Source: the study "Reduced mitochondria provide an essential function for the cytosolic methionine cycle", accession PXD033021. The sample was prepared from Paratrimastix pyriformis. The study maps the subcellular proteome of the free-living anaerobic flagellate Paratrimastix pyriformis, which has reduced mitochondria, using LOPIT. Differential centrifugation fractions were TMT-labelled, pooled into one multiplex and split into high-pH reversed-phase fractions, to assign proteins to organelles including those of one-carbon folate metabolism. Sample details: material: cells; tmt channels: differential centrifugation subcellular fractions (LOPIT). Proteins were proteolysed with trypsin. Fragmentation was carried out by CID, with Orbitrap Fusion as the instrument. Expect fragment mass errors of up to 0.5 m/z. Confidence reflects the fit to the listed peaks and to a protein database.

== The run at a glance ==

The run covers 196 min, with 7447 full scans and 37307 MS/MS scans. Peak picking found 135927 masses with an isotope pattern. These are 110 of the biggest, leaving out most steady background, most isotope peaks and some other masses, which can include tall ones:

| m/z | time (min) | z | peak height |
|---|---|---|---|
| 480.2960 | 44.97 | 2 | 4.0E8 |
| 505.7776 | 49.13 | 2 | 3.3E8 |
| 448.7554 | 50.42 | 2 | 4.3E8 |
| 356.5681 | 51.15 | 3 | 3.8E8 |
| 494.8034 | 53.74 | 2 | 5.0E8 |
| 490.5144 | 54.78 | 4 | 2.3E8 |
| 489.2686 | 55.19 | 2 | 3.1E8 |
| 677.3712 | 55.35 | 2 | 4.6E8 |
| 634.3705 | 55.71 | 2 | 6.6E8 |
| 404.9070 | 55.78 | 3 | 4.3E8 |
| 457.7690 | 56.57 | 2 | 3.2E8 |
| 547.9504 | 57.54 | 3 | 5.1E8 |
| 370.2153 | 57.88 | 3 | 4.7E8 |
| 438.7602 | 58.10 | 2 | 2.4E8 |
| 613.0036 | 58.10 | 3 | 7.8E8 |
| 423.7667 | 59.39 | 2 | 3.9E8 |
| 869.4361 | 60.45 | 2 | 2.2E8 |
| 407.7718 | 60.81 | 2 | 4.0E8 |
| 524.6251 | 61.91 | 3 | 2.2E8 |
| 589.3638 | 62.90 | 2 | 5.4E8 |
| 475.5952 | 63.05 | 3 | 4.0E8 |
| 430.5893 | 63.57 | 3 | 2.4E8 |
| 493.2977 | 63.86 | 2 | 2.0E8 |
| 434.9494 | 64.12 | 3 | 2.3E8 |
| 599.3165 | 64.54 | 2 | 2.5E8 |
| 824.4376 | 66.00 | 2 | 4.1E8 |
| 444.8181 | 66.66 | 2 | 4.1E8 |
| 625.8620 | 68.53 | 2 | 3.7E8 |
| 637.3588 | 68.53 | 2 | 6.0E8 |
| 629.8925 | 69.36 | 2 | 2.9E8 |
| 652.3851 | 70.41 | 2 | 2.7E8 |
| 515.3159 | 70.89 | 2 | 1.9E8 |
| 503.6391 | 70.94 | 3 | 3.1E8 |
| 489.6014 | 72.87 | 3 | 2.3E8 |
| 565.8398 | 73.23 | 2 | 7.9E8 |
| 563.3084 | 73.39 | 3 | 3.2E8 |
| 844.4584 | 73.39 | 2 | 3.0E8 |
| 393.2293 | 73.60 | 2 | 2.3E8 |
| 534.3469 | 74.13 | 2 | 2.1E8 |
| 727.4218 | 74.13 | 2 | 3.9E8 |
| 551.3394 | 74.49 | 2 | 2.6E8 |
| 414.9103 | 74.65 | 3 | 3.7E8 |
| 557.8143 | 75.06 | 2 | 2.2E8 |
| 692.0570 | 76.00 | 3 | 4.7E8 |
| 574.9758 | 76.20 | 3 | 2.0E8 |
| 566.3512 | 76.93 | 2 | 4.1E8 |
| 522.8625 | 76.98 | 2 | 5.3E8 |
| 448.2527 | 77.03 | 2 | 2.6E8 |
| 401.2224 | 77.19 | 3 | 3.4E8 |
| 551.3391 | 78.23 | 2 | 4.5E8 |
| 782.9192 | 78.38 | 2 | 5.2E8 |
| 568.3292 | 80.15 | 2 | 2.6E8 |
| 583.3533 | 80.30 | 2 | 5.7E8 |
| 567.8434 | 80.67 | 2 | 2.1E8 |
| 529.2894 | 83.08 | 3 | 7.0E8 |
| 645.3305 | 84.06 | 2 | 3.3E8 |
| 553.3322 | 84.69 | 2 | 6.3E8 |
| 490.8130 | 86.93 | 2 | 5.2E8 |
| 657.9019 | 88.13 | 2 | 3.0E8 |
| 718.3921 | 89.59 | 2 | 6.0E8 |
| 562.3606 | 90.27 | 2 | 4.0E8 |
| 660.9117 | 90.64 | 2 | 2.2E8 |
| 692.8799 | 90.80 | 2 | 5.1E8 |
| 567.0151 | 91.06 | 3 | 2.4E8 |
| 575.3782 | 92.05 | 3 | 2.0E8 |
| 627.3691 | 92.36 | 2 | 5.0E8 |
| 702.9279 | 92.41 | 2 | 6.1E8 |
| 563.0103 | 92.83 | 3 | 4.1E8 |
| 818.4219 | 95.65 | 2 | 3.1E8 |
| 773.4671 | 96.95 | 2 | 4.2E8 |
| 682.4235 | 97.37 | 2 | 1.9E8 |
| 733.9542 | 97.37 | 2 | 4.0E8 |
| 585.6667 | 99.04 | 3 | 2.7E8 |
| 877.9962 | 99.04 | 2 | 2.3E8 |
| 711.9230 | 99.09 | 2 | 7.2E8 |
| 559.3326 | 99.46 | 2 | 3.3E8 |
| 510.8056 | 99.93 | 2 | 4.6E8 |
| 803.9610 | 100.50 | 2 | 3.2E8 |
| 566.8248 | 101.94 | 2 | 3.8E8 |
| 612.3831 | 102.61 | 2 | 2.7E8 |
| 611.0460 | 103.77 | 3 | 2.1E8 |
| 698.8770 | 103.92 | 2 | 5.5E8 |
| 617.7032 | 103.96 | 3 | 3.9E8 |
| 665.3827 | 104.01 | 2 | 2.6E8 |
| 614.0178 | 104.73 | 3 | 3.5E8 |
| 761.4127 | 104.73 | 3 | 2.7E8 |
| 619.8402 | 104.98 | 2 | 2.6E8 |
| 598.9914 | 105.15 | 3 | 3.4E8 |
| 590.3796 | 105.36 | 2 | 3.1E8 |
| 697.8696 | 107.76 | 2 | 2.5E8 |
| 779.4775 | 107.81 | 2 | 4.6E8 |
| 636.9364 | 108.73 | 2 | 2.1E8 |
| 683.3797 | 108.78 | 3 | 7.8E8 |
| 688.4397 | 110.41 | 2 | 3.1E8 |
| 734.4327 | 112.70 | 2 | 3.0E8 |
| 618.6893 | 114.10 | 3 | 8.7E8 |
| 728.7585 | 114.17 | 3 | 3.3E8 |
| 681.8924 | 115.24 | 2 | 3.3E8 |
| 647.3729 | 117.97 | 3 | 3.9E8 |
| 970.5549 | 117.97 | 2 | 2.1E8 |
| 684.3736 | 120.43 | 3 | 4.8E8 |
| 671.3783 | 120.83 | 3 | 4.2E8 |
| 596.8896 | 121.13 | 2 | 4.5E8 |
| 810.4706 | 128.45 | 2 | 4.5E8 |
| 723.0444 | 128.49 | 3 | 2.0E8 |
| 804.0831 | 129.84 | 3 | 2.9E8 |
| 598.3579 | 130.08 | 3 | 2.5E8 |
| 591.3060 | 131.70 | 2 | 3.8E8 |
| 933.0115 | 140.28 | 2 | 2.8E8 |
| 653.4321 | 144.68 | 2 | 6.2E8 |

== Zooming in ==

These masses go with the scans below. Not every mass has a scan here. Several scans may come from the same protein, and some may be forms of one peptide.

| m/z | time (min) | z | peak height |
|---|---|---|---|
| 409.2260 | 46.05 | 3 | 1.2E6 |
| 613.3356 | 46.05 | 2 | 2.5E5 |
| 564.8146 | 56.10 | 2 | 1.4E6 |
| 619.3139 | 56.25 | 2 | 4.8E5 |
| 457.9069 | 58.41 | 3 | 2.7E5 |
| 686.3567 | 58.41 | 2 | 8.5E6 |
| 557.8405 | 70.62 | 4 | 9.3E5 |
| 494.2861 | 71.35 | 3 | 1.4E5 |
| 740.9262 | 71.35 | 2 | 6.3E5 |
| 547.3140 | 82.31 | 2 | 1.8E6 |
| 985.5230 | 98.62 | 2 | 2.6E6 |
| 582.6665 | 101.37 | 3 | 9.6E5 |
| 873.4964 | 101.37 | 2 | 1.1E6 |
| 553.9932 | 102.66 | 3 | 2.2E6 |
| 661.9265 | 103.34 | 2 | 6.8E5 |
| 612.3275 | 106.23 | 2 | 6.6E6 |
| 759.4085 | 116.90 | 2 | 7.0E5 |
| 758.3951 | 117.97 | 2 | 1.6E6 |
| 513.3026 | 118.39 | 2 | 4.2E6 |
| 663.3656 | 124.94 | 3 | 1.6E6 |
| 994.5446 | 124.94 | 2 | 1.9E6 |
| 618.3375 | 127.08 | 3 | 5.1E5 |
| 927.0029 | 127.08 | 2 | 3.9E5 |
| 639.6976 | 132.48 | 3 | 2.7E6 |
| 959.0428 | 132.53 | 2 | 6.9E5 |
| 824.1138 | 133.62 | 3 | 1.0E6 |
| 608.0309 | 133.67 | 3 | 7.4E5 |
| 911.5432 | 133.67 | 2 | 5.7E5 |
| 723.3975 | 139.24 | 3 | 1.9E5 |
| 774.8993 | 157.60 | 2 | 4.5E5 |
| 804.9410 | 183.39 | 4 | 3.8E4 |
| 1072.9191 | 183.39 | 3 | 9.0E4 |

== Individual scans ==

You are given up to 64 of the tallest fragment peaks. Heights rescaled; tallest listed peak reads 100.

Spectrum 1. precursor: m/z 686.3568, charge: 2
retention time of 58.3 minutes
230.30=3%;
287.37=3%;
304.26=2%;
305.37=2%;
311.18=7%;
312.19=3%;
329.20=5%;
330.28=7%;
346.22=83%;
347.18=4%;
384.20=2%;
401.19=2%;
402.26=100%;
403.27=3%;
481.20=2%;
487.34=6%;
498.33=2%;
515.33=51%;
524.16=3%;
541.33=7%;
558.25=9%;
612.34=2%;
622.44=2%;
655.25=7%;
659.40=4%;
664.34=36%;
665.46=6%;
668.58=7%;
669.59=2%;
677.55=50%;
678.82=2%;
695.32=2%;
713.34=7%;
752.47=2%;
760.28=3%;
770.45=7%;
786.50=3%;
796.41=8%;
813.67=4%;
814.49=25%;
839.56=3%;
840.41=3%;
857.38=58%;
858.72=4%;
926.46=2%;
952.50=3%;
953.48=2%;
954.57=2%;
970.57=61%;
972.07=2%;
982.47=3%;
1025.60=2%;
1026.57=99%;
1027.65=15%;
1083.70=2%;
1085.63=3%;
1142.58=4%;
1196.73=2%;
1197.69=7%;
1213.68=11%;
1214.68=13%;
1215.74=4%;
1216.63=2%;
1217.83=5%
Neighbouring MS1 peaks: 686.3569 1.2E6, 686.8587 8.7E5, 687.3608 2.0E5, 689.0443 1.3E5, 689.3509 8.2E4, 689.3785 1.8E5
Ion assignments:
346.22,y3 +GNR
558.25,y5 +PD
659.40,y6 +T
330.28,y6++
857.38,y8 +PT
970.57,y9 +I
1085.63,y10 +D
287.37,b1 +(tmt)-G
402.26,b2 +D
515.33,b3 +I
612.34,b4 +P
713.34,b5 +T
814.49,b6 +T
1026.57,b8 +PD
1197.69,b10 +GN
329.20,y3-NH3
541.33,y5-NH3
840.41,y8-NH3
952.50,y9-H2O
384.20,b2-H2O
796.41,b6-H2O
487.34,a3
786.50,a6
677.55,prec-H2O++
403.27,b2 iso1
1027.65,b8 iso1
Peptide: (tmt)-GDIPTTPDGNR
Match probability: 99%

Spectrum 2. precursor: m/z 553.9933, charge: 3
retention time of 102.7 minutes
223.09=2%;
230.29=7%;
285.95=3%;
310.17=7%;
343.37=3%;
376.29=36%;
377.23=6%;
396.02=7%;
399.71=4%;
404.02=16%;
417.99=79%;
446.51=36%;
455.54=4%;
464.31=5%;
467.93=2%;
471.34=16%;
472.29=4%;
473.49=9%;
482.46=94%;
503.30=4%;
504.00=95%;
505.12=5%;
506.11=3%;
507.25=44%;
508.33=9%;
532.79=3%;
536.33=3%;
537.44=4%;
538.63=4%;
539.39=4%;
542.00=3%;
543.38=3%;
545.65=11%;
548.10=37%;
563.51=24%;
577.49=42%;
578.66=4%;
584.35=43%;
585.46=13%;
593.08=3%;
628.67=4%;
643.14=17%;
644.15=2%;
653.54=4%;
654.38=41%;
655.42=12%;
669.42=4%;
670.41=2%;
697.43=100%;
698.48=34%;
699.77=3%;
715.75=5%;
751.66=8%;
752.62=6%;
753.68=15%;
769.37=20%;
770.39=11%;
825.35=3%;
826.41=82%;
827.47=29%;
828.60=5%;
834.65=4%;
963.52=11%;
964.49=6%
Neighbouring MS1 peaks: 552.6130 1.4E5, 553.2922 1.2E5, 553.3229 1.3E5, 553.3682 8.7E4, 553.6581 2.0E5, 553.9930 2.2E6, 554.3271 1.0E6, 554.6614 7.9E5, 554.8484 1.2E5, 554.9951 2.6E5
Ion assignments:
376.29,y1 +K(tmt)
507.25,y2 +M
654.38,y3 +F
769.37,y4 +D
826.41,y5 +G
963.52,y6 +H
482.46,y6++
343.37,b1 +(tmt)-L
471.34,b2 +Q
584.35,b3 +I
697.43,b4 +I
834.65,b5 +H
417.99,b5++
446.51,b6++ +G
504.00,b7++ +D
577.49,b8++ +F
643.14,b9++ +M
669.42,a4
548.10,prec-H2O+++
377.23,y1 iso1
472.29,b2 iso1
508.33,y2 iso1
585.46,b3 iso1
655.42,y3 iso1
698.48,b4 iso1
770.39,y4 iso1
827.47,y5 iso1
964.49,y6 iso1
Peptide: (tmt)-LQIIHGDFMK(tmt)
Match probability: 99%

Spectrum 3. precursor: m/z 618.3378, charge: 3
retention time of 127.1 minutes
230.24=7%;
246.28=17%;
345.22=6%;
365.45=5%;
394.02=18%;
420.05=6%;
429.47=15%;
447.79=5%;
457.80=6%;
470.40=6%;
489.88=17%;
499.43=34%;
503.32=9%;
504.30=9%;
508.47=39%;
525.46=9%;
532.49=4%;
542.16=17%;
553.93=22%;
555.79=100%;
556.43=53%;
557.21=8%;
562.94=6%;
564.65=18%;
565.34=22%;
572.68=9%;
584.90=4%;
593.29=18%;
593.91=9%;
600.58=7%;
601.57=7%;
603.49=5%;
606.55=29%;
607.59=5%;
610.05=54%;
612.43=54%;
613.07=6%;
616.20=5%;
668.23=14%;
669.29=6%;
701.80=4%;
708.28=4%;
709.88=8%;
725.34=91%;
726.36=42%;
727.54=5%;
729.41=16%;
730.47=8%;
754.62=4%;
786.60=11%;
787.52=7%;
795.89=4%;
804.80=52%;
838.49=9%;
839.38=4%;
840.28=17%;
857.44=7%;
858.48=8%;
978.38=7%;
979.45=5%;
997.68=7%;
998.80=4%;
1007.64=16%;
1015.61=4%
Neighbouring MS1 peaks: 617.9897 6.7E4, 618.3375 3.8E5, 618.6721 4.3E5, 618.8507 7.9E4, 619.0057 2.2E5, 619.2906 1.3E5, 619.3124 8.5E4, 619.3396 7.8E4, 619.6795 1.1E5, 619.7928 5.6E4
Ion assignments:
246.28,y2 +AR
345.22,y3 +V
668.23,y5 +C(cam)Y
725.34,y6 +G
838.49,y7 +L
420.05,y7++
470.40,y8++ +T
562.94,y11++ +GAG
503.32,b2 +(tmt)-C(cam)L
729.41,b4 +LL
786.60,b5 +G
394.02,b5++
857.44,b6 +A
429.47,b6++
457.80,b7++ +G
1015.61,b8 +T
593.29,b10++ +LG
804.80,b13++ +C(cam)YV
840.28,b14++ +A
489.88,y9-H2O++
525.46,y10-H2O++
553.93,y11-H2O++
555.79,b9-H2O++
508.47,y4 or b8++
612.43,prec-H2O+++
669.29,y5 iso1
726.36,y6 iso1
730.47,b4 iso1
787.52,b5 iso1
839.38,y7 iso1
Peptide: (tmt)-C(cam)LLLGAGTLGC(cam)YVAR
Match probability: 99%

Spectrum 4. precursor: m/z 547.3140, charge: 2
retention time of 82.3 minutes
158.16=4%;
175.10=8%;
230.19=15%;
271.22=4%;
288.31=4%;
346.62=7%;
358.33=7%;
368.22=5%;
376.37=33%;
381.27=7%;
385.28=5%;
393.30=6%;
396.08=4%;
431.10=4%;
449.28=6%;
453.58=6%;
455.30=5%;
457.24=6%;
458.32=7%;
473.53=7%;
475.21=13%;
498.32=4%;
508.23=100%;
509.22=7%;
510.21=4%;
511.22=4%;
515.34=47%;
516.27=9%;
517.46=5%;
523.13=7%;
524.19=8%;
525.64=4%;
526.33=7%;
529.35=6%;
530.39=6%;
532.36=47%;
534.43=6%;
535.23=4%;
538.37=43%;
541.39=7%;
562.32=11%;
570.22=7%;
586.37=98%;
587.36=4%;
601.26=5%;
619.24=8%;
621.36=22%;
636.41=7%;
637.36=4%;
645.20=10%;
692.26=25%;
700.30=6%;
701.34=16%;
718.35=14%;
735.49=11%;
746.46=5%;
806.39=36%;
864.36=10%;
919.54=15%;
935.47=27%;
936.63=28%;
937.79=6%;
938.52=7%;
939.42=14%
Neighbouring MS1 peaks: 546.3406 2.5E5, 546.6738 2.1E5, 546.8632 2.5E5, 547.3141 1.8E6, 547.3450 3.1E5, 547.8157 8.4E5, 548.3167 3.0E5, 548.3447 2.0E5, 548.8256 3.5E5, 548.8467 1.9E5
Ion assignments:
175.10,y1 +R
288.31,y2 +L
586.37,y5 +IAN
701.34,y6 +D
393.30,b1 +(tmt)-Y
508.23,b2 +D
621.36,b3 +I
692.26,b4 +A
806.39,b5 +N
919.54,b6 +L
158.16,y1-NH3
271.22,y2-NH3
385.28,y3-NH3
538.37,prec-H2O++
509.22,b2 iso1
587.36,y5 iso1
Peptide: (tmt)-YDIANLR
Match probability: 99%

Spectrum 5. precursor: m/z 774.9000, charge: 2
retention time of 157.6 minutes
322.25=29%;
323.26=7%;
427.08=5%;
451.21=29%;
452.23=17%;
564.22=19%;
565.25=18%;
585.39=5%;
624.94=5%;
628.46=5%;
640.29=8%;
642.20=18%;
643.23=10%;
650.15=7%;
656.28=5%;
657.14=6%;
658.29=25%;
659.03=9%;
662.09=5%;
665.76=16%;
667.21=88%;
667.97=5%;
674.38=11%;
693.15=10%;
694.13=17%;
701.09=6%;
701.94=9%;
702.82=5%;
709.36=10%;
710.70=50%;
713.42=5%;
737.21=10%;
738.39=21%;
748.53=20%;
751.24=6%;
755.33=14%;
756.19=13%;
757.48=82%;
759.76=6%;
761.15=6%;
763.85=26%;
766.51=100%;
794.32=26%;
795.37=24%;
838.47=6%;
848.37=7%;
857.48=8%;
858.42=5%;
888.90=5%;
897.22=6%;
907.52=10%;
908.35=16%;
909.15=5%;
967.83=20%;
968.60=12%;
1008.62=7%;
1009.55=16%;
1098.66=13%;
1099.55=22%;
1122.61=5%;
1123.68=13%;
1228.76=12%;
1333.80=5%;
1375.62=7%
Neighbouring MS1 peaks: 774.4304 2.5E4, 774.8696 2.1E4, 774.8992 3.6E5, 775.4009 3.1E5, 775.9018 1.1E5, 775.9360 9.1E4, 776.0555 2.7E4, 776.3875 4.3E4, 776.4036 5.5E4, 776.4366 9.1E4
Ion assignments:
322.25,y2 +FR
451.21,y3 +E
564.22,y4 +L
794.32,y6 +TE
907.52,y7 +L
1008.62,y8 +T
1122.61,y9 +N
667.21,y11++ +PL
710.70,y12++ +S
427.08,b4
642.20,b6 +NT
755.33,b7 +L
1098.66,b10 +TEL
738.39,b7-NH3
838.47,b8-H2O
643.23,b6 iso1
Peptide: (ac)-SSPLNTLTELEFR
Match probability: 99%

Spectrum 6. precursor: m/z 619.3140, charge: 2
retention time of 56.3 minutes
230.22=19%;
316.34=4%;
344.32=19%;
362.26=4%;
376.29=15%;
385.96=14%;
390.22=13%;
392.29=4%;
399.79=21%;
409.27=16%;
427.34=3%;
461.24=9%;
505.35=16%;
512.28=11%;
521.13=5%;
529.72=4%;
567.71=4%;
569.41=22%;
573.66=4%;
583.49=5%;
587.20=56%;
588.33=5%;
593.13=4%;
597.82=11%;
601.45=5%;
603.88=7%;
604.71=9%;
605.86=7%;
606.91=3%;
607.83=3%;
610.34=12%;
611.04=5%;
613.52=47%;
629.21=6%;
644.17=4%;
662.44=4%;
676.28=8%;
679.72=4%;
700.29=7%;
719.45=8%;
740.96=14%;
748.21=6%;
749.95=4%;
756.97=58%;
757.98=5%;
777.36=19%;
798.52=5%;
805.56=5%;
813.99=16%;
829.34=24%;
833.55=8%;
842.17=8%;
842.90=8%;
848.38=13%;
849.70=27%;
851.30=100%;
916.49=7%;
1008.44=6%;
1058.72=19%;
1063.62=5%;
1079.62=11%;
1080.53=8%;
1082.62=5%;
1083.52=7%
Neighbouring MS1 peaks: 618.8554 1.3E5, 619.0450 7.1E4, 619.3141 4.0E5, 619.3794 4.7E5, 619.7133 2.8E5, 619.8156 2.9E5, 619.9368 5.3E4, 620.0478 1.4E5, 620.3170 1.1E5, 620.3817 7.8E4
Ion assignments:
409.27,y3 +SFR
777.36,y7
848.38,y8 +A
390.22,b1 +(tmt)-C(cam)
461.24,b2 +A
629.21,b4 +PA
700.29,b5 +A
829.34,b6 +E
916.49,b7 +S
1063.62,b8 +F
521.13,y4-NH3
362.26,a1
610.34,prec-H2O++
Peptide: (tmt)-C(cam)APAAESFR
Match probability: 90%

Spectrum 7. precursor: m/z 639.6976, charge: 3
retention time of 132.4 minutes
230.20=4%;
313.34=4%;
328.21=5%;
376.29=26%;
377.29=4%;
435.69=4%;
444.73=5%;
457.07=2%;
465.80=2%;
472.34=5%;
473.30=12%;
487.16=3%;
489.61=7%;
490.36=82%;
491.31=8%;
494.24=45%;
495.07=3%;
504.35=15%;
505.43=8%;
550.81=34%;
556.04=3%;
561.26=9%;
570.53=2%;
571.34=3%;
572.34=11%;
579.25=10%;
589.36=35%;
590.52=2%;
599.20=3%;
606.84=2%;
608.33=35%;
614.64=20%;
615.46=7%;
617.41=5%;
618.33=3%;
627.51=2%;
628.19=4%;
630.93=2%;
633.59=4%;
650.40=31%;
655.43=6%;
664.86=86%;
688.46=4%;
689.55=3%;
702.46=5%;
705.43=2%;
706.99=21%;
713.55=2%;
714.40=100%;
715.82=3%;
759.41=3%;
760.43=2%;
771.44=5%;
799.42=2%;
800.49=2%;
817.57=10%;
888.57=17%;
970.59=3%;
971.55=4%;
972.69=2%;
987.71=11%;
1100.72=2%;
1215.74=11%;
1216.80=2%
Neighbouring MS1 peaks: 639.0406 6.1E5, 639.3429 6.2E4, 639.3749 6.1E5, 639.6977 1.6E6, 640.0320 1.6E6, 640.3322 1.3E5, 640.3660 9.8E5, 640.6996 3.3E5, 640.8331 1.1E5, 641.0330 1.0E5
Ion assignments:
376.29,y1 +K(tmt)
490.36,y2 +N
589.36,y3 +V
702.46,y4 +L
817.57,y5 +D
561.26,b3 +(tmt)-MAE
759.41,b5 +PT
888.57,b6 +E
444.73,b6++
987.71,b7 +V
494.24,b7++
1100.72,b8 +L
550.81,b8++
1215.74,b9 +D
608.33,b9++
664.86,b10++ +L
714.40,b11++ +V
771.44,b12++ +N
472.34,y2-H2O
473.30,y2-NH3
572.34,y3-NH3
800.49,y5-NH3
377.29,y1 iso1
491.31,y2 iso1
590.52,y3 iso1
760.43,b5 iso1
1216.80,b9 iso1
Peptide: (tmt)-MAEPTEVLDLVNK(tmt)
Match probability: 99%

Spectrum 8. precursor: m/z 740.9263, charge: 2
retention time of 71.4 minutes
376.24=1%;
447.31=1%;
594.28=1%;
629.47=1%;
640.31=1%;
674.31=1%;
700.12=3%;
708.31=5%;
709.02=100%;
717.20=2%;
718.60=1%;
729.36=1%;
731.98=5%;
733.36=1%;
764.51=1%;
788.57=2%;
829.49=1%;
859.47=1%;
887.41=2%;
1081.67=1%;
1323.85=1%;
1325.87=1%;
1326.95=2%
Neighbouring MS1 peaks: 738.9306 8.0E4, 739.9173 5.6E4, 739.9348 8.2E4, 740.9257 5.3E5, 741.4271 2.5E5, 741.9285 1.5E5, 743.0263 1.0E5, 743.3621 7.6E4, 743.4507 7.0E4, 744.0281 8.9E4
Ion assignments:
376.24,y1 +K(tmt)
447.31,y2 +A
788.57,b6
731.98,prec-H2O++
Peptide: (tmt)-GITSEAVM(ox)AK(tmt)
Match probability: 90%

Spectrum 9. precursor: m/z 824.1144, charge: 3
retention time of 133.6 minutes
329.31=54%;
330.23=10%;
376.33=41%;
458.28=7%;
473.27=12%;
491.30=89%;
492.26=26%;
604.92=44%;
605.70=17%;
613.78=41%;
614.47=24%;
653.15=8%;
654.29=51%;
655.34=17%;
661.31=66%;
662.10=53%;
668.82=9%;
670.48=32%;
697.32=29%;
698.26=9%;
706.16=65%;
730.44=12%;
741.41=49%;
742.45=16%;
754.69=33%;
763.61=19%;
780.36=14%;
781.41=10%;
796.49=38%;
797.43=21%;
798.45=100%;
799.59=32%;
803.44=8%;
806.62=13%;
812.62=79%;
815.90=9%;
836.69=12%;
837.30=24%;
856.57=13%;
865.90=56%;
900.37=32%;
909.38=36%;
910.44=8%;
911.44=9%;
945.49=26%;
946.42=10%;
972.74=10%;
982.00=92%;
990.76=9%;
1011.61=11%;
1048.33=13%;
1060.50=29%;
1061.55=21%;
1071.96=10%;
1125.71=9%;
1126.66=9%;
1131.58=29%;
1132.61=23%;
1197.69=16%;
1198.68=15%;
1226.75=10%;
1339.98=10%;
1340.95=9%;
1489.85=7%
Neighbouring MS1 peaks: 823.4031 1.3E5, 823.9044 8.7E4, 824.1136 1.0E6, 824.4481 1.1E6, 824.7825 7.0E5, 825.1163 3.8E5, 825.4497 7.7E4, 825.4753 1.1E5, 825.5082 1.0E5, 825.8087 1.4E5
Ion assignments:
376.33,y1 +K(tmt)
491.30,y2 +D
654.29,y3 +Y
741.41,y4 +S
798.45,y5 +G
945.49,y6 +F
1060.50,y7 +D
1131.58,y8 +A
730.44,y11++ +NTL
1071.96,y18++
329.31,b1 +(tmt)-V
796.49,b6
1011.61,b8 +NT
1125.71,b9 +N
1226.75,b10 +T
613.78,b10++
670.48,b11++ +L
706.16,b12++ +A
763.61,b13++ +D
837.30,b14++ +F
865.90,b15++ +G
909.38,b16++ +S
990.76,b17++ +Y
1048.33,b18++ +D
604.92,b10-H2O++
661.31,b11-H2O++
754.69,b13-H2O++
856.57,b15-H2O++
473.27,y2-H2O or y6++
492.26,y2 iso1
655.34,y3 iso1
742.45,y4 iso1
797.43,b6 iso1
799.59,y5 iso1
946.42,y6 iso1
1061.55,y7 iso1
1132.61,y8 iso1
Peptide: (tmt)-VPGTLVNTNTLADFGSYDK(tmt)
Match probability: 99%

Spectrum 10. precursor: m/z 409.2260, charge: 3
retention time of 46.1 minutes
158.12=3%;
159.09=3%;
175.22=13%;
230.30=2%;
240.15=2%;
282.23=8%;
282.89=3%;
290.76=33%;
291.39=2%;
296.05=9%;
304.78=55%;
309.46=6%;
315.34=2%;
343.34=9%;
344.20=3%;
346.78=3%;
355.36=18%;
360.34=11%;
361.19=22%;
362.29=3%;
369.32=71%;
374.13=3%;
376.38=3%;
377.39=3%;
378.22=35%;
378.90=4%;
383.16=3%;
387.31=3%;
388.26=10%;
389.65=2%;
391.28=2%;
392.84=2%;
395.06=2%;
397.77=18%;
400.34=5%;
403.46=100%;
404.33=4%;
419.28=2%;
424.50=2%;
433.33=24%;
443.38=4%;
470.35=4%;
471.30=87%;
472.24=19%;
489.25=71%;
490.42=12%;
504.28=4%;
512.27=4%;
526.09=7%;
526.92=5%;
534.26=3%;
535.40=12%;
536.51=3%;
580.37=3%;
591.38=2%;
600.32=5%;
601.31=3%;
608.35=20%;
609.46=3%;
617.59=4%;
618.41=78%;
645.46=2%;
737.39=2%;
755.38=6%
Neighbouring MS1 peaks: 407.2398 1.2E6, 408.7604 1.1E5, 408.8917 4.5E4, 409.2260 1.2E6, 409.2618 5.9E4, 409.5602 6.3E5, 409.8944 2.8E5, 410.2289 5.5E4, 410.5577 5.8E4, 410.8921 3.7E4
Ion assignments:
175.22,y1 +R
361.19,y2 +W
489.25,y3 +Q
618.41,y4 +E
755.38,y5 +H
378.22,y5++
343.34,b1 +(tmt)-L
471.30,b2 +Q
608.35,b3 +H
304.78,b3++
737.39,b4 +E
369.32,b4++
158.12,y1-NH3
591.38,b3-NH3
360.34,b4-H2O++
315.34,a1
443.38,a2
580.37,a3
433.33,b5++ or y6-H2O++
403.46,prec-H2O+++
159.09,W immonium
362.29,y2 iso1
490.42,y3 iso1
609.46,b3 iso1
Peptide: (tmt)-LQHEQWR
Match probability: 99%

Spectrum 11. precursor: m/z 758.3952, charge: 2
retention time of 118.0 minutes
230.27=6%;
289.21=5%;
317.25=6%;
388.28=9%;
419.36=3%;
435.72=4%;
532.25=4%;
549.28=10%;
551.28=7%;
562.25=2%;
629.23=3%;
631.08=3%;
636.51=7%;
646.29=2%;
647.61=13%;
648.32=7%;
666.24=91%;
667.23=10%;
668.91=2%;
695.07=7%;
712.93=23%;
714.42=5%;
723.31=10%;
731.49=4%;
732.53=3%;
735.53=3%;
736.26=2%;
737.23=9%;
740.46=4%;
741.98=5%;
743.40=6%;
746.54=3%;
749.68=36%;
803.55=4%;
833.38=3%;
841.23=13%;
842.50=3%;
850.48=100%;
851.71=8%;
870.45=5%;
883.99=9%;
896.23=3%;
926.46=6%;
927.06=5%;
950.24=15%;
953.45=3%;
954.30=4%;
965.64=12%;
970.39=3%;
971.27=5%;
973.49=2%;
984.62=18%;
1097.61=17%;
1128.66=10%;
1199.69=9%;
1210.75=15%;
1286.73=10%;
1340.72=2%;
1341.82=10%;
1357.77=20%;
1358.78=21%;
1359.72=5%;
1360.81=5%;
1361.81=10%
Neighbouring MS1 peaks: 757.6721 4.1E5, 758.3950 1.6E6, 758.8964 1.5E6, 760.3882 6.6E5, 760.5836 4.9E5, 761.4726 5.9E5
Ion assignments:
419.36,y3 +IMR
532.25,y4 +L
850.48,y7 +GFN
965.64,y8 +D
1128.66,y9 +Y
1199.69,y10 +A
317.25,b1 +(tmt)-S
388.28,b2 +A
551.28,b3 +Y
666.24,b4 +D
723.31,b5 +G
870.45,b6 +F
984.62,b7 +N
1097.61,b8 +L
1210.75,b9 +I
1341.82,b10 +M
648.32,b4-H2O
842.50,a6
749.68,prec-H2O++
667.23,b4 iso1
Peptide: (tmt)-SAYDGFNLIMR
Match probability: 99%

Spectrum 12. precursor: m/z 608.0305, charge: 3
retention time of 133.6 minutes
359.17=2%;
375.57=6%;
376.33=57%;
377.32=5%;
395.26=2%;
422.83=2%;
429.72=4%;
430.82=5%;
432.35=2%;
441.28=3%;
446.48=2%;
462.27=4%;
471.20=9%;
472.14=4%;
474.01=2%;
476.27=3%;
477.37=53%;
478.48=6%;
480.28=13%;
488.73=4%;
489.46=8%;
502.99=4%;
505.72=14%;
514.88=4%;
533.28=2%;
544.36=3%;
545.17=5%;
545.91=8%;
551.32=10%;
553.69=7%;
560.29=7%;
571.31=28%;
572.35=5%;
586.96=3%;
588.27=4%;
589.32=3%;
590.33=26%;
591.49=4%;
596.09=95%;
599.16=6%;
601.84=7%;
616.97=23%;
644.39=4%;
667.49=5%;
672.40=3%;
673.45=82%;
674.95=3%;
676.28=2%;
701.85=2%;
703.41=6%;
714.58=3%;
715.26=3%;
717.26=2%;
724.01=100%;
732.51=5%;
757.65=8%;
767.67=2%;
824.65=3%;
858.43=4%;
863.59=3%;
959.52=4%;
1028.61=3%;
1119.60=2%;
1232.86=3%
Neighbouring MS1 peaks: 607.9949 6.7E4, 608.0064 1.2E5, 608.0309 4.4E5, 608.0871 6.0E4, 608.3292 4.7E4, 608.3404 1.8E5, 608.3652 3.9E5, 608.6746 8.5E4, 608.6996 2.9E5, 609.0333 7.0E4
Ion assignments:
376.33,y1 +K(tmt)
477.37,y2 +T
703.41,y4 +LI
863.59,y5 +C(cam)
644.39,b4
858.43,b6 +LT
959.52,b7 +T
480.28,b7++
1119.60,b8 +C(cam)
1232.86,b9 +L
616.97,b9++
673.45,b10++ +I
724.01,b11++ +T
471.20,b7-H2O++
551.32,b8-H2O++
590.33,y3 or y8++
377.32,y1 iso1
478.48,y2 iso1
Peptide: (tmt)-SLDVLTTC(cam)LITK(tmt)
Match probability: 99%

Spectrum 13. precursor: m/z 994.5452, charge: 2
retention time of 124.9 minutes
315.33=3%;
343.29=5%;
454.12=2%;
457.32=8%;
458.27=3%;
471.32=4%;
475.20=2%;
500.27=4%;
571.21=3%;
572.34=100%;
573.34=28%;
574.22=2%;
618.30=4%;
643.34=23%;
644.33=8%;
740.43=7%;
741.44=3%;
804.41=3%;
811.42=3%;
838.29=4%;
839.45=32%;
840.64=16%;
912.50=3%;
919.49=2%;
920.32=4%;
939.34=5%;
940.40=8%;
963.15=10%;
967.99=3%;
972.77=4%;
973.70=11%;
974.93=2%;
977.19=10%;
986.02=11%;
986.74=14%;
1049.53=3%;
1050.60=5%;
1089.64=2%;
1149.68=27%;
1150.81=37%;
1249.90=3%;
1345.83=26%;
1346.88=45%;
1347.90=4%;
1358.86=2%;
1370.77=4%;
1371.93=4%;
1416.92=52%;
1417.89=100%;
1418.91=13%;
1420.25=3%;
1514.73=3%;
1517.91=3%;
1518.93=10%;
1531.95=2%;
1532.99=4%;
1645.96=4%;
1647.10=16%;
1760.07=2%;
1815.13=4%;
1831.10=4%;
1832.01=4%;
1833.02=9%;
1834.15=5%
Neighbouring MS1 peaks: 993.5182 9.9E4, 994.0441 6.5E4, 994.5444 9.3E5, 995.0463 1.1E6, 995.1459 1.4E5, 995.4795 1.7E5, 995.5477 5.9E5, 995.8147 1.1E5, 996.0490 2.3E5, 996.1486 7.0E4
Ion assignments:
471.32,y5
618.30,y6 +F
838.29,y8 +GY
939.34,y9 +T
1149.68,y11 +PI
1345.83,y13 +PV
1416.92,y14 +A
1531.95,y15 +D
1645.96,y16 +N
343.29,b1 +(tmt)-I
457.32,b2 +N
572.34,b3 +D
643.34,b4 +A
740.43,b5 +P
839.45,b6 +V
1049.53,b8 +PI
1150.81,b9 +T
1370.77,b11 +GY
1517.91,b12 +F
454.12,y5-NH3
1514.73,y15-NH3
919.49,b7-NH3
315.33,a1
811.42,a6
458.27,b2 iso1
573.34,b3 iso1
644.33,b4 iso1
741.44,b5 iso1
840.64,b6 iso1
Peptide: (tmt)-INDAPVPITGYFPAGAR
Match probability: 99%

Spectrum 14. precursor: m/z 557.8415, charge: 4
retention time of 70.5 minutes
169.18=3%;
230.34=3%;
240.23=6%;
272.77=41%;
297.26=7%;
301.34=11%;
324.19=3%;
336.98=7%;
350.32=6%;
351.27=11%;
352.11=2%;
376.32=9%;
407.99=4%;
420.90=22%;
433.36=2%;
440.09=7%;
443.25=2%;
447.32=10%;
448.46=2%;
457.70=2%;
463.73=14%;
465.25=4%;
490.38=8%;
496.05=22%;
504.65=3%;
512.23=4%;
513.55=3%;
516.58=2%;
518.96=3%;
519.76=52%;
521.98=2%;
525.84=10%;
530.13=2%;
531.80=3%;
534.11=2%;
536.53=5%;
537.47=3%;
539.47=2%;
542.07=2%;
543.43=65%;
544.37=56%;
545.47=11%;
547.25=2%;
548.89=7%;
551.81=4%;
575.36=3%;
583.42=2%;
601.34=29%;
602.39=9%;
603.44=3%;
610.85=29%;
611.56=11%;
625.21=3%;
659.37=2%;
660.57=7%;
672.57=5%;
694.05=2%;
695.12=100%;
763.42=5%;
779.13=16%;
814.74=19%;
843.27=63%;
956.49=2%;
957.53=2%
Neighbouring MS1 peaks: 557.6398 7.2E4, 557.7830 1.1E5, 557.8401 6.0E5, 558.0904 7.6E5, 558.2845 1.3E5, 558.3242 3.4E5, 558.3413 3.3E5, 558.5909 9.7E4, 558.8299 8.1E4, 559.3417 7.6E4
Ion assignments:
376.32,y1 +K(tmt)
447.32,y2 +A
272.77,y3++ +P
601.34,y4 +G
301.34,y4++
672.57,y5 +A
420.90,y7++ +PA
610.85,b8++
695.12,b10++ +PA
779.13,b12++ +PA
814.74,b13++ +A
843.27,b14++ +G
583.42,y4-H2O
448.46,y2 iso1
602.39,y4 iso1
Peptide: (tmt)-K(tmt)PEAPPAAPAPAAGPAK(tmt)
Match probability: 98%

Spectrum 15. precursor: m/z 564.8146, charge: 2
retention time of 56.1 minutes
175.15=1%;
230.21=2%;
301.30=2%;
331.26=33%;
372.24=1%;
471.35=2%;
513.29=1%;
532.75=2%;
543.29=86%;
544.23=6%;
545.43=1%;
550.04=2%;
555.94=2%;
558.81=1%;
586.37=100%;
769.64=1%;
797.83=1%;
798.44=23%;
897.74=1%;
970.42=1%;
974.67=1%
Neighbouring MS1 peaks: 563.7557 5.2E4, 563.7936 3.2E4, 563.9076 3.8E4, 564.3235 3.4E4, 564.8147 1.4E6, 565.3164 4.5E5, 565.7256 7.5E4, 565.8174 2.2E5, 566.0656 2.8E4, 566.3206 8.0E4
Ion assignments:
175.15,y1 +R
331.26,y3 +VG
543.29,y5 +PD
372.24,b2 +(tmt)-AA
471.35,b3 +V
586.37,b4 +D
798.44,b6 +PD
555.94,prec-H2O++
544.23,y5 iso1
Peptide: (tmt)-AAVDPDVGR
Match probability: 99%

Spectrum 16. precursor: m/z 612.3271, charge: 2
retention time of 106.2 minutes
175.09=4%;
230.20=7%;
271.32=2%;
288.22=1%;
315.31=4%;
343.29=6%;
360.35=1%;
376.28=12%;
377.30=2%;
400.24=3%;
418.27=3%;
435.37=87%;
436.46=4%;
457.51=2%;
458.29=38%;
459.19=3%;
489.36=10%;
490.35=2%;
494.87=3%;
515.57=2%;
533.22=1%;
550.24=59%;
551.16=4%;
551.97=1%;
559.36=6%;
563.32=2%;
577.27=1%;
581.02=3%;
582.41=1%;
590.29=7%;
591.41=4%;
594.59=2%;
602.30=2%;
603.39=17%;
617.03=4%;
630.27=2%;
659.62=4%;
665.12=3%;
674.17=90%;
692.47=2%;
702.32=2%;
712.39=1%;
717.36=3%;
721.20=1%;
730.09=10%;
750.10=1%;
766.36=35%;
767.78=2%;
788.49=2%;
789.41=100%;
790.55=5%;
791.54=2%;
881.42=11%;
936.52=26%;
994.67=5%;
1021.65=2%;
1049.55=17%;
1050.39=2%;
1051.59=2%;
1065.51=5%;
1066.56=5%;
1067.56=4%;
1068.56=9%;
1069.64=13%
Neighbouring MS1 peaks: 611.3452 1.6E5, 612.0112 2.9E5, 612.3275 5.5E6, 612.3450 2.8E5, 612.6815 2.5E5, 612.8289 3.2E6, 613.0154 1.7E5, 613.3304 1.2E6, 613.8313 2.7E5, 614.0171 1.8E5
Ion assignments:
175.09,y1 +R
288.22,y2 +L
435.37,y3 +F
550.24,y4 +D
766.36,y6 +TD
881.42,y7 +D
343.29,b1 +(tmt)-L
458.29,b2 +D
559.36,b3 +T
674.17,b4 +D
789.41,b5 +D
936.52,b6 +F
1049.55,b7 +L
418.27,y3-NH3
315.31,a1
1021.65,a7
603.39,prec-H2O++
436.46,y3 iso1
459.19,b2 iso1
551.16,y4 iso1
790.55,b5 iso1
1050.39,b7 iso1
Peptide: (tmt)-LDTDDFLR
Match probability: 99%

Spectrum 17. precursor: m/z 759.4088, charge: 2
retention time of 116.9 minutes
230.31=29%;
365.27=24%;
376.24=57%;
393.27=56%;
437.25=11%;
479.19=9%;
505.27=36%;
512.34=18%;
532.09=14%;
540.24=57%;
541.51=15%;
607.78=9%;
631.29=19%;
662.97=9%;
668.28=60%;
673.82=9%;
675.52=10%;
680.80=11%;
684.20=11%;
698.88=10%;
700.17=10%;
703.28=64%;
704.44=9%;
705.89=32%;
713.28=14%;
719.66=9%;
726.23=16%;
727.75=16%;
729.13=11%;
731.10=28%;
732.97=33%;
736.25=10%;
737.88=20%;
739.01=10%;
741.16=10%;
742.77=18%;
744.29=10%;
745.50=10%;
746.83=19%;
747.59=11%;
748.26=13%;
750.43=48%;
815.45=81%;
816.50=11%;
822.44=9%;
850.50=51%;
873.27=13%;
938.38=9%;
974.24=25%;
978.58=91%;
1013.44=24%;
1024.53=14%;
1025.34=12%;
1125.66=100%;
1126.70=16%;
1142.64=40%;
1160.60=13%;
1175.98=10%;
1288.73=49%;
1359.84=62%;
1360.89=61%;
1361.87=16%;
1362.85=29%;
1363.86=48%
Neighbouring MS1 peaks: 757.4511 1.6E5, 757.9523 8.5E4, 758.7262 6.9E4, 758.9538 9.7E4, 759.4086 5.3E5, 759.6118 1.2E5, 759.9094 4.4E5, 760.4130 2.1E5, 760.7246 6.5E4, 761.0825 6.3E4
Ion assignments:
376.24,y1 +K(tmt)
505.27,y2 +E
668.28,y3 +Y
815.45,y4 +F
978.58,y5 +Y
1125.66,y6 +F
393.27,b1 +(tmt)-Y
540.24,b2 +F
703.28,b3 +Y
850.50,b4 +F
1013.44,b5 +Y
1142.64,b6 +E
365.27,a1
512.34,a2
675.52,a3
750.43,prec-H2O++
704.44,b3 iso1
816.50,y4 iso1
1126.70,y6 iso1
Peptide: (tmt)-YFYFYEK(tmt)
Match probability: 99%

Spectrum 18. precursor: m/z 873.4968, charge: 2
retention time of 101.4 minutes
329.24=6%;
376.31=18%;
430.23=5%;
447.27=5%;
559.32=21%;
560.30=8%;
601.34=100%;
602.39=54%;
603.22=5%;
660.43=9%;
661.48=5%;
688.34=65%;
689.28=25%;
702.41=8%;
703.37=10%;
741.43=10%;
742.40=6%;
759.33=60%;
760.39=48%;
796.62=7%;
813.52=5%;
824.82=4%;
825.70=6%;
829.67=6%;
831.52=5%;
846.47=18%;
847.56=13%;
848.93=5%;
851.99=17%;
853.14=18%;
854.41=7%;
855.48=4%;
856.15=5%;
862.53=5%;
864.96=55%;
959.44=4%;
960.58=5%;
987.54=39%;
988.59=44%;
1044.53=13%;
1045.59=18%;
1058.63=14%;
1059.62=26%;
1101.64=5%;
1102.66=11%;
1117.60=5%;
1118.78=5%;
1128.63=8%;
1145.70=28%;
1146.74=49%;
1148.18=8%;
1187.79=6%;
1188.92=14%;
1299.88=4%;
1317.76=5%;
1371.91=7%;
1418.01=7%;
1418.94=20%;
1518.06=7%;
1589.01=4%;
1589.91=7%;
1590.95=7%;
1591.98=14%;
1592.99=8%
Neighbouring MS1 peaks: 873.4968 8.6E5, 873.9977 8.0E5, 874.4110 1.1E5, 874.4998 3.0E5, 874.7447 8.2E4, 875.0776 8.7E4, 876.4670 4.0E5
Ion assignments:
376.31,y1 +K(tmt)
447.27,y2 +A
601.34,y4 +PG
702.41,y5 +T
759.33,y6 +G
1058.63,y8 +WI
1187.79,y9 +E
329.24,b1 +(tmt)-V
559.32,b3 +TE
688.34,b4 +E
987.54,b6 +WI
1044.53,b7 +G
1145.70,b8 +T
741.43,y6-H2O
660.43,a4
846.47,a5
959.44,a6
1117.60,a8
864.96,prec-H2O++
560.30,b3 iso1
689.28,b4 iso1
Peptide: (tmt)-VTEEWIGTPGAK(tmt)
Match probability: 99%

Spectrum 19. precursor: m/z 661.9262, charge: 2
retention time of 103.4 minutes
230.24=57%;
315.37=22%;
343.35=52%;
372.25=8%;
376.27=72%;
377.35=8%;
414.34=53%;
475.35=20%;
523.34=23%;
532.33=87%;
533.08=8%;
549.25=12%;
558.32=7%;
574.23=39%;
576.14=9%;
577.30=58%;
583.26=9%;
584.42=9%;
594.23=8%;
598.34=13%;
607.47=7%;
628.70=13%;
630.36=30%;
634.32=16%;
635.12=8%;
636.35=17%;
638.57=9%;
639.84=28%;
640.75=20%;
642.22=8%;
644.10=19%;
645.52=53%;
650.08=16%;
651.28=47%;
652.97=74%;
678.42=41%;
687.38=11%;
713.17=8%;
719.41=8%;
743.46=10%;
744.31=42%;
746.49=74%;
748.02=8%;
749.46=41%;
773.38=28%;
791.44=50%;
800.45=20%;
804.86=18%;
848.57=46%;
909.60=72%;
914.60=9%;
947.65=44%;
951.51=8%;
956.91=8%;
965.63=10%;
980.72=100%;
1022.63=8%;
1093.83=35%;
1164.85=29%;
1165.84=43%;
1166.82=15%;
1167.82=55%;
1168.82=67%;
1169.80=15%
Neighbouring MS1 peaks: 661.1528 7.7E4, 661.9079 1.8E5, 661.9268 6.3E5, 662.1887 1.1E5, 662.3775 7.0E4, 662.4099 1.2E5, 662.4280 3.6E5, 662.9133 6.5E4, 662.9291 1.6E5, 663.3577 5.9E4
Ion assignments:
376.27,y1 +K(tmt)
475.35,y2 +V
746.49,y5 +LSA
909.60,y6 +Y
1022.63,y7 +L
414.34,b2 +(tmt)-AL
577.30,b3 +Y
848.57,b6 +LSA
947.65,b7 +V
549.25,a3
652.97,prec-H2O++
377.35,y1 iso1
Peptide: (tmt)-ALYLSAVK(tmt)
Match probability: 55%
Close rivals: anything else - 45%

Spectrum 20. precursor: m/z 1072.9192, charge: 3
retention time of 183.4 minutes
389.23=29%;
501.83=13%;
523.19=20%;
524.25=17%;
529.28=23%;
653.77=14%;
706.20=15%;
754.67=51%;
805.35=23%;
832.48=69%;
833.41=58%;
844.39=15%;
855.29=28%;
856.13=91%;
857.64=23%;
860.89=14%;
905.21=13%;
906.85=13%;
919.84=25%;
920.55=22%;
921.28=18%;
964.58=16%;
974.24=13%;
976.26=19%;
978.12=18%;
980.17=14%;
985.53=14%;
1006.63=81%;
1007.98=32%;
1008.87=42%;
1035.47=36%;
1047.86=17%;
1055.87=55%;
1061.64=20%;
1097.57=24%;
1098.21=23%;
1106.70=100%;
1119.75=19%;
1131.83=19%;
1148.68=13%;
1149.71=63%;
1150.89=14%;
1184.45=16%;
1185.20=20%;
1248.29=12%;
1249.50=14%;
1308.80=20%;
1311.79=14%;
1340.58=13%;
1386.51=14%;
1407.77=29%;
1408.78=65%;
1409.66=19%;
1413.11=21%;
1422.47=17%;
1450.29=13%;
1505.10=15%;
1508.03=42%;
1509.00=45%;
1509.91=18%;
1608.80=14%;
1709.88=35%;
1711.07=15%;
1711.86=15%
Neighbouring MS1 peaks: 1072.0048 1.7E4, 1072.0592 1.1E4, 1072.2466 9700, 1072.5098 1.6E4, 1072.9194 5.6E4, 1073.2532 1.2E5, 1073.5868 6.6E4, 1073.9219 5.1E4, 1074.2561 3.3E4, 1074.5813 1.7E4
Ion assignments:
523.19,y2 +FK(tmt)
832.48,y5 +PLV
919.84,y6 +S
1006.63,y7 +S
1119.75,y8 +I
706.20,y10++ +YQ
1508.03,y11 +P
754.67,y11++
529.28,b3 +(tmt)-VSL
920.55,b6 +PFF
1148.68,b8 +DI
1308.80,b9 +C(cam)
1407.77,b10 +V
1709.88,b13 +SNT
985.53,b15++ +PY
805.35,y12++ or b12++
1035.47,b7 or y16++
1608.80,b12 or y12
1509.00,y11 iso1
1711.07,b13 iso1
Peptide: (tmt)-VSLPFFDIC(cam)VSNTPYQISSPLVFK(tmt)
Match probability: 99%

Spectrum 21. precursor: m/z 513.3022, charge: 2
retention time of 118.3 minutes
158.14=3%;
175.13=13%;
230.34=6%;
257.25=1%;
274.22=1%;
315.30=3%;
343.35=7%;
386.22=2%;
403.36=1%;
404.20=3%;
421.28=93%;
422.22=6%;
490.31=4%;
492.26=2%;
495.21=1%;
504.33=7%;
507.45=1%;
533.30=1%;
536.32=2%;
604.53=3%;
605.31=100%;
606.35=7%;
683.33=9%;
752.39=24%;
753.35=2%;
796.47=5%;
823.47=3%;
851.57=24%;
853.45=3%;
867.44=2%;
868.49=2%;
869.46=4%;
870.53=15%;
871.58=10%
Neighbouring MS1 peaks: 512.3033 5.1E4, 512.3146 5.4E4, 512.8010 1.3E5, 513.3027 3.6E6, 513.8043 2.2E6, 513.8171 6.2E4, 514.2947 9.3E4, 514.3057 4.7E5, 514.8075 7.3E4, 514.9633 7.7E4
Ion assignments: none
Peptide: none found

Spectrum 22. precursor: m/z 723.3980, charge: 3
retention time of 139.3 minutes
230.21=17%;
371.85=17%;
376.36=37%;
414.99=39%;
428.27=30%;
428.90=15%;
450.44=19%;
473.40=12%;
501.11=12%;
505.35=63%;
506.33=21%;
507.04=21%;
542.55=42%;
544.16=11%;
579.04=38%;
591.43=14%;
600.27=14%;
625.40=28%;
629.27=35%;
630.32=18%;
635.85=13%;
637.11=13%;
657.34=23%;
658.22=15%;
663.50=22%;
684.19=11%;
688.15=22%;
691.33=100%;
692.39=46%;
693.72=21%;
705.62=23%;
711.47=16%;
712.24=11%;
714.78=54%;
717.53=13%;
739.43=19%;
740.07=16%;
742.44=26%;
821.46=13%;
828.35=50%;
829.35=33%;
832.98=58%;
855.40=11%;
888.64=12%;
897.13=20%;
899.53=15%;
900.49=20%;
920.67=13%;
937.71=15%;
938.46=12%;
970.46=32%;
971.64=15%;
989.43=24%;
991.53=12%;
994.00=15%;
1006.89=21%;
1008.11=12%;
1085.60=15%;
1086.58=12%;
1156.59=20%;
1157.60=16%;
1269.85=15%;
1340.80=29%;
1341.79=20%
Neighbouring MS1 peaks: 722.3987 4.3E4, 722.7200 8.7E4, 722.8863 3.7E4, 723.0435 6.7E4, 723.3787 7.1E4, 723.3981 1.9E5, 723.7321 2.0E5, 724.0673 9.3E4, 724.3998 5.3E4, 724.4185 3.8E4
Ion assignments:
376.36,y1 +K(tmt)
505.35,y2 +E
691.33,y3 +W
828.35,y4 +H
414.99,y4++
899.53,y5 +A
450.44,y5++
507.04,y6++ +L
542.55,y7++ +A
600.27,y8++ +D
657.34,y9++ +D
501.11,b3 +(tmt)-EAA
629.27,b4 +Q
742.44,b5 +L
855.40,b6 +L
970.46,b7 +D
1085.60,b8 +D
1156.59,b9 +A
579.04,b9++
1269.85,b10 +L
1340.80,b11 +A
739.43,b12++ +H
897.13,b14++ +WE
473.40,a3
717.53,prec-H2O+++
506.33,y2 iso1
630.32,b4 iso1
692.39,y3 iso1
829.35,y4 iso1
971.64,b7 iso1
1086.58,b8 iso1
1157.60,b9 iso1
1341.79,b11 iso1
Peptide: (tmt)-EAAQLLDDALAHWEK(tmt)
Match probability: 99%

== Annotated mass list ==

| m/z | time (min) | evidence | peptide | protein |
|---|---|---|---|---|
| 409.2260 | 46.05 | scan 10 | (tmt)-LQHEQWR | Signal recognition particle subunit SRP72 (A0ABQ8UQB0) |
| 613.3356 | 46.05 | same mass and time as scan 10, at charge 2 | (tmt)-LQHEQWR | Signal recognition particle subunit SRP72 (A0ABQ8UQB0) |
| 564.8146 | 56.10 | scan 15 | (tmt)-AAVDPDVGR | Glycoside hydrolase family 5 domain-containing protein (A0ABQ8URF9) |
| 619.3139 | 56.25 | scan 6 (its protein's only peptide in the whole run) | (tmt)-C(cam)APAAESFR | Protein BTN (A0ABQ8U6B4) (rests on one peptide) |
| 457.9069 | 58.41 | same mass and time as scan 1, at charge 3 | (tmt)-GDIPTTPDGNR | Choline transporter-like protein (A0ABQ8U7T5) |
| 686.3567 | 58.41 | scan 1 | (tmt)-GDIPTTPDGNR | Choline transporter-like protein (A0ABQ8U7T5) |
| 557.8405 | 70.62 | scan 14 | (tmt)-K(tmt)PEAPPAAPAPAAGPAK(tmt) | Signal recognition particle subunit SRP72 (A0ABQ8UQB0) |
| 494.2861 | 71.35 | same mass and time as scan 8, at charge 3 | (tmt)-GITSEAVM(ox)AK(tmt) | Signal recognition particle subunit SRP72 (A0ABQ8UQB0) |
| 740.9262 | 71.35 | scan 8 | (tmt)-GITSEAVM(ox)AK(tmt) | Signal recognition particle subunit SRP72 (A0ABQ8UQB0) |
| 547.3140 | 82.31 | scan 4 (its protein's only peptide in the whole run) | (tmt)-YDIANLR | Cholinephosphotransferase 1 (A0ABQ8UAQ1) (rests on one peptide) |
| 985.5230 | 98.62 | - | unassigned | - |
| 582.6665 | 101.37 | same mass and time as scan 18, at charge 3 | (tmt)-VTEEWIGTPGAK(tmt) | Pre-mRNA-splicing factor ATP-dependent RNA helicase prp16 (A0ABQ8UET9) |
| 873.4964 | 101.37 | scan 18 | (tmt)-VTEEWIGTPGAK(tmt) | Pre-mRNA-splicing factor ATP-dependent RNA helicase prp16 (A0ABQ8UET9) |
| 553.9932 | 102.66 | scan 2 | (tmt)-LQIIHGDFMK(tmt) | rRNA adenine N(6)-methyltransferase (A0ABQ8UT21) |
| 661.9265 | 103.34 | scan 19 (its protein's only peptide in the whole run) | (tmt)-ALYLSAVK(tmt) (uncertain) | Leucine-rich repeat and coiled-coil domain-containing protein 1 (A0ABQ8UNZ0), if the peptide is right (rests on one peptide) |
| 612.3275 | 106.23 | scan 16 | (tmt)-LDTDDFLR | rRNA adenine N(6)-methyltransferase (A0ABQ8UT21) |
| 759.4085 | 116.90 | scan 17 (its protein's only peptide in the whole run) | (tmt)-YFYFYEK(tmt) | Ceramidase (A0ABQ8UBD0) (rests on one peptide) |
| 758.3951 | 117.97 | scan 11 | (tmt)-SAYDGFNLIMR | Choline transporter-like protein (A0ABQ8U7T5) |
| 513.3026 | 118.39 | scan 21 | unassigned | - |
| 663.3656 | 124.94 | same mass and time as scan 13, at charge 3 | (tmt)-INDAPVPITGYFPAGAR | Autophagy-related protein 7 (A0ABQ8UU37) |
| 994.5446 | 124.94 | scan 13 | (tmt)-INDAPVPITGYFPAGAR | Autophagy-related protein 7 (A0ABQ8UU37) |
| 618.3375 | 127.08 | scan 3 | (tmt)-C(cam)LLLGAGTLGC(cam)YVAR | Autophagy-related protein 7 (A0ABQ8UU37) |
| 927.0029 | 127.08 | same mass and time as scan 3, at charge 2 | (tmt)-C(cam)LLLGAGTLGC(cam)YVAR | Autophagy-related protein 7 (A0ABQ8UU37) |
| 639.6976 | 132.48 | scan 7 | (tmt)-MAEPTEVLDLVNK(tmt) | Dynein intermediate chain 2 (A0ABQ8UHD0) |
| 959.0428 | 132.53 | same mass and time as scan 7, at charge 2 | (tmt)-MAEPTEVLDLVNK(tmt) | Dynein intermediate chain 2 (A0ABQ8UHD0) |
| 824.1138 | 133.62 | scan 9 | (tmt)-VPGTLVNTNTLADFGSYDK(tmt) | Autophagy-related protein 7 (A0ABQ8UU37) |
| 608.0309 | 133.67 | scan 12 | (tmt)-SLDVLTTC(cam)LITK(tmt) | Pre-mRNA-splicing factor ATP-dependent RNA helicase prp16 (A0ABQ8UET9) |
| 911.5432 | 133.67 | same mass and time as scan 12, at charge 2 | (tmt)-SLDVLTTC(cam)LITK(tmt) | Pre-mRNA-splicing factor ATP-dependent RNA helicase prp16 (A0ABQ8UET9) |
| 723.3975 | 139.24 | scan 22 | (tmt)-EAAQLLDDALAHWEK(tmt) | Signal recognition particle subunit SRP72 (A0ABQ8UQB0) |
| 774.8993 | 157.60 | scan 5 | (ac)-SSPLNTLTELEFR | Glycoside hydrolase family 5 domain-containing protein (A0ABQ8URF9) |
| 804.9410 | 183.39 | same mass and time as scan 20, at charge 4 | (tmt)-VSLPFFDIC(cam)VSNTPYQISSPLVFK(tmt) | rRNA adenine N(6)-methyltransferase (A0ABQ8UT21) |
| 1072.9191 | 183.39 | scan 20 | (tmt)-VSLPFFDIC(cam)VSNTPYQISSPLVFK(tmt) | rRNA adenine N(6)-methyltransferase (A0ABQ8UT21) |

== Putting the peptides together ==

- Scans 1 and 11: 2 peptides of Choline transporter-like protein (PAPYR_9666, A0ABQ8U7T5). These scans cover residues 31-41 and 513-523 of its 676 residues.
- Scans 2, 16 and 20: 3 peptides of rRNA adenine N(6)-methyltransferase (PAPYR_1682, A0ABQ8UT21). These scans cover residues 96-129 and 283-290 of its 303 residues.
- Scans 3, 9 and 13: 3 peptides of Autophagy-related protein 7 (PAPYR_2520, A0ABQ8UU37). These scans cover residues 31-47, 77-95 and 342-356 of its 727 residues.
- Scans 5 and 15: 2 peptides of Glycoside hydrolase family 5 domain-containing protein (PAPYR_4874, A0ABQ8URF9). These scans cover residues 2-14 and 165-173 of its 702 residues.
- Scans 8, 10, 14 and 22: 4 peptides of Signal recognition particle subunit SRP72 (PAPYR_2409, A0ABQ8UQB0). These scans cover residues 280-289, 425-439, 461-467 and 534-550 of its 685 residues.
- Scans 12 and 18: 2 peptides of Pre-mRNA-splicing factor ATP-dependent RNA helicase prp16 (PAPYR_6608, A0ABQ8UET9). These scans cover residues 134-145 and 381-392 of its 898 residues.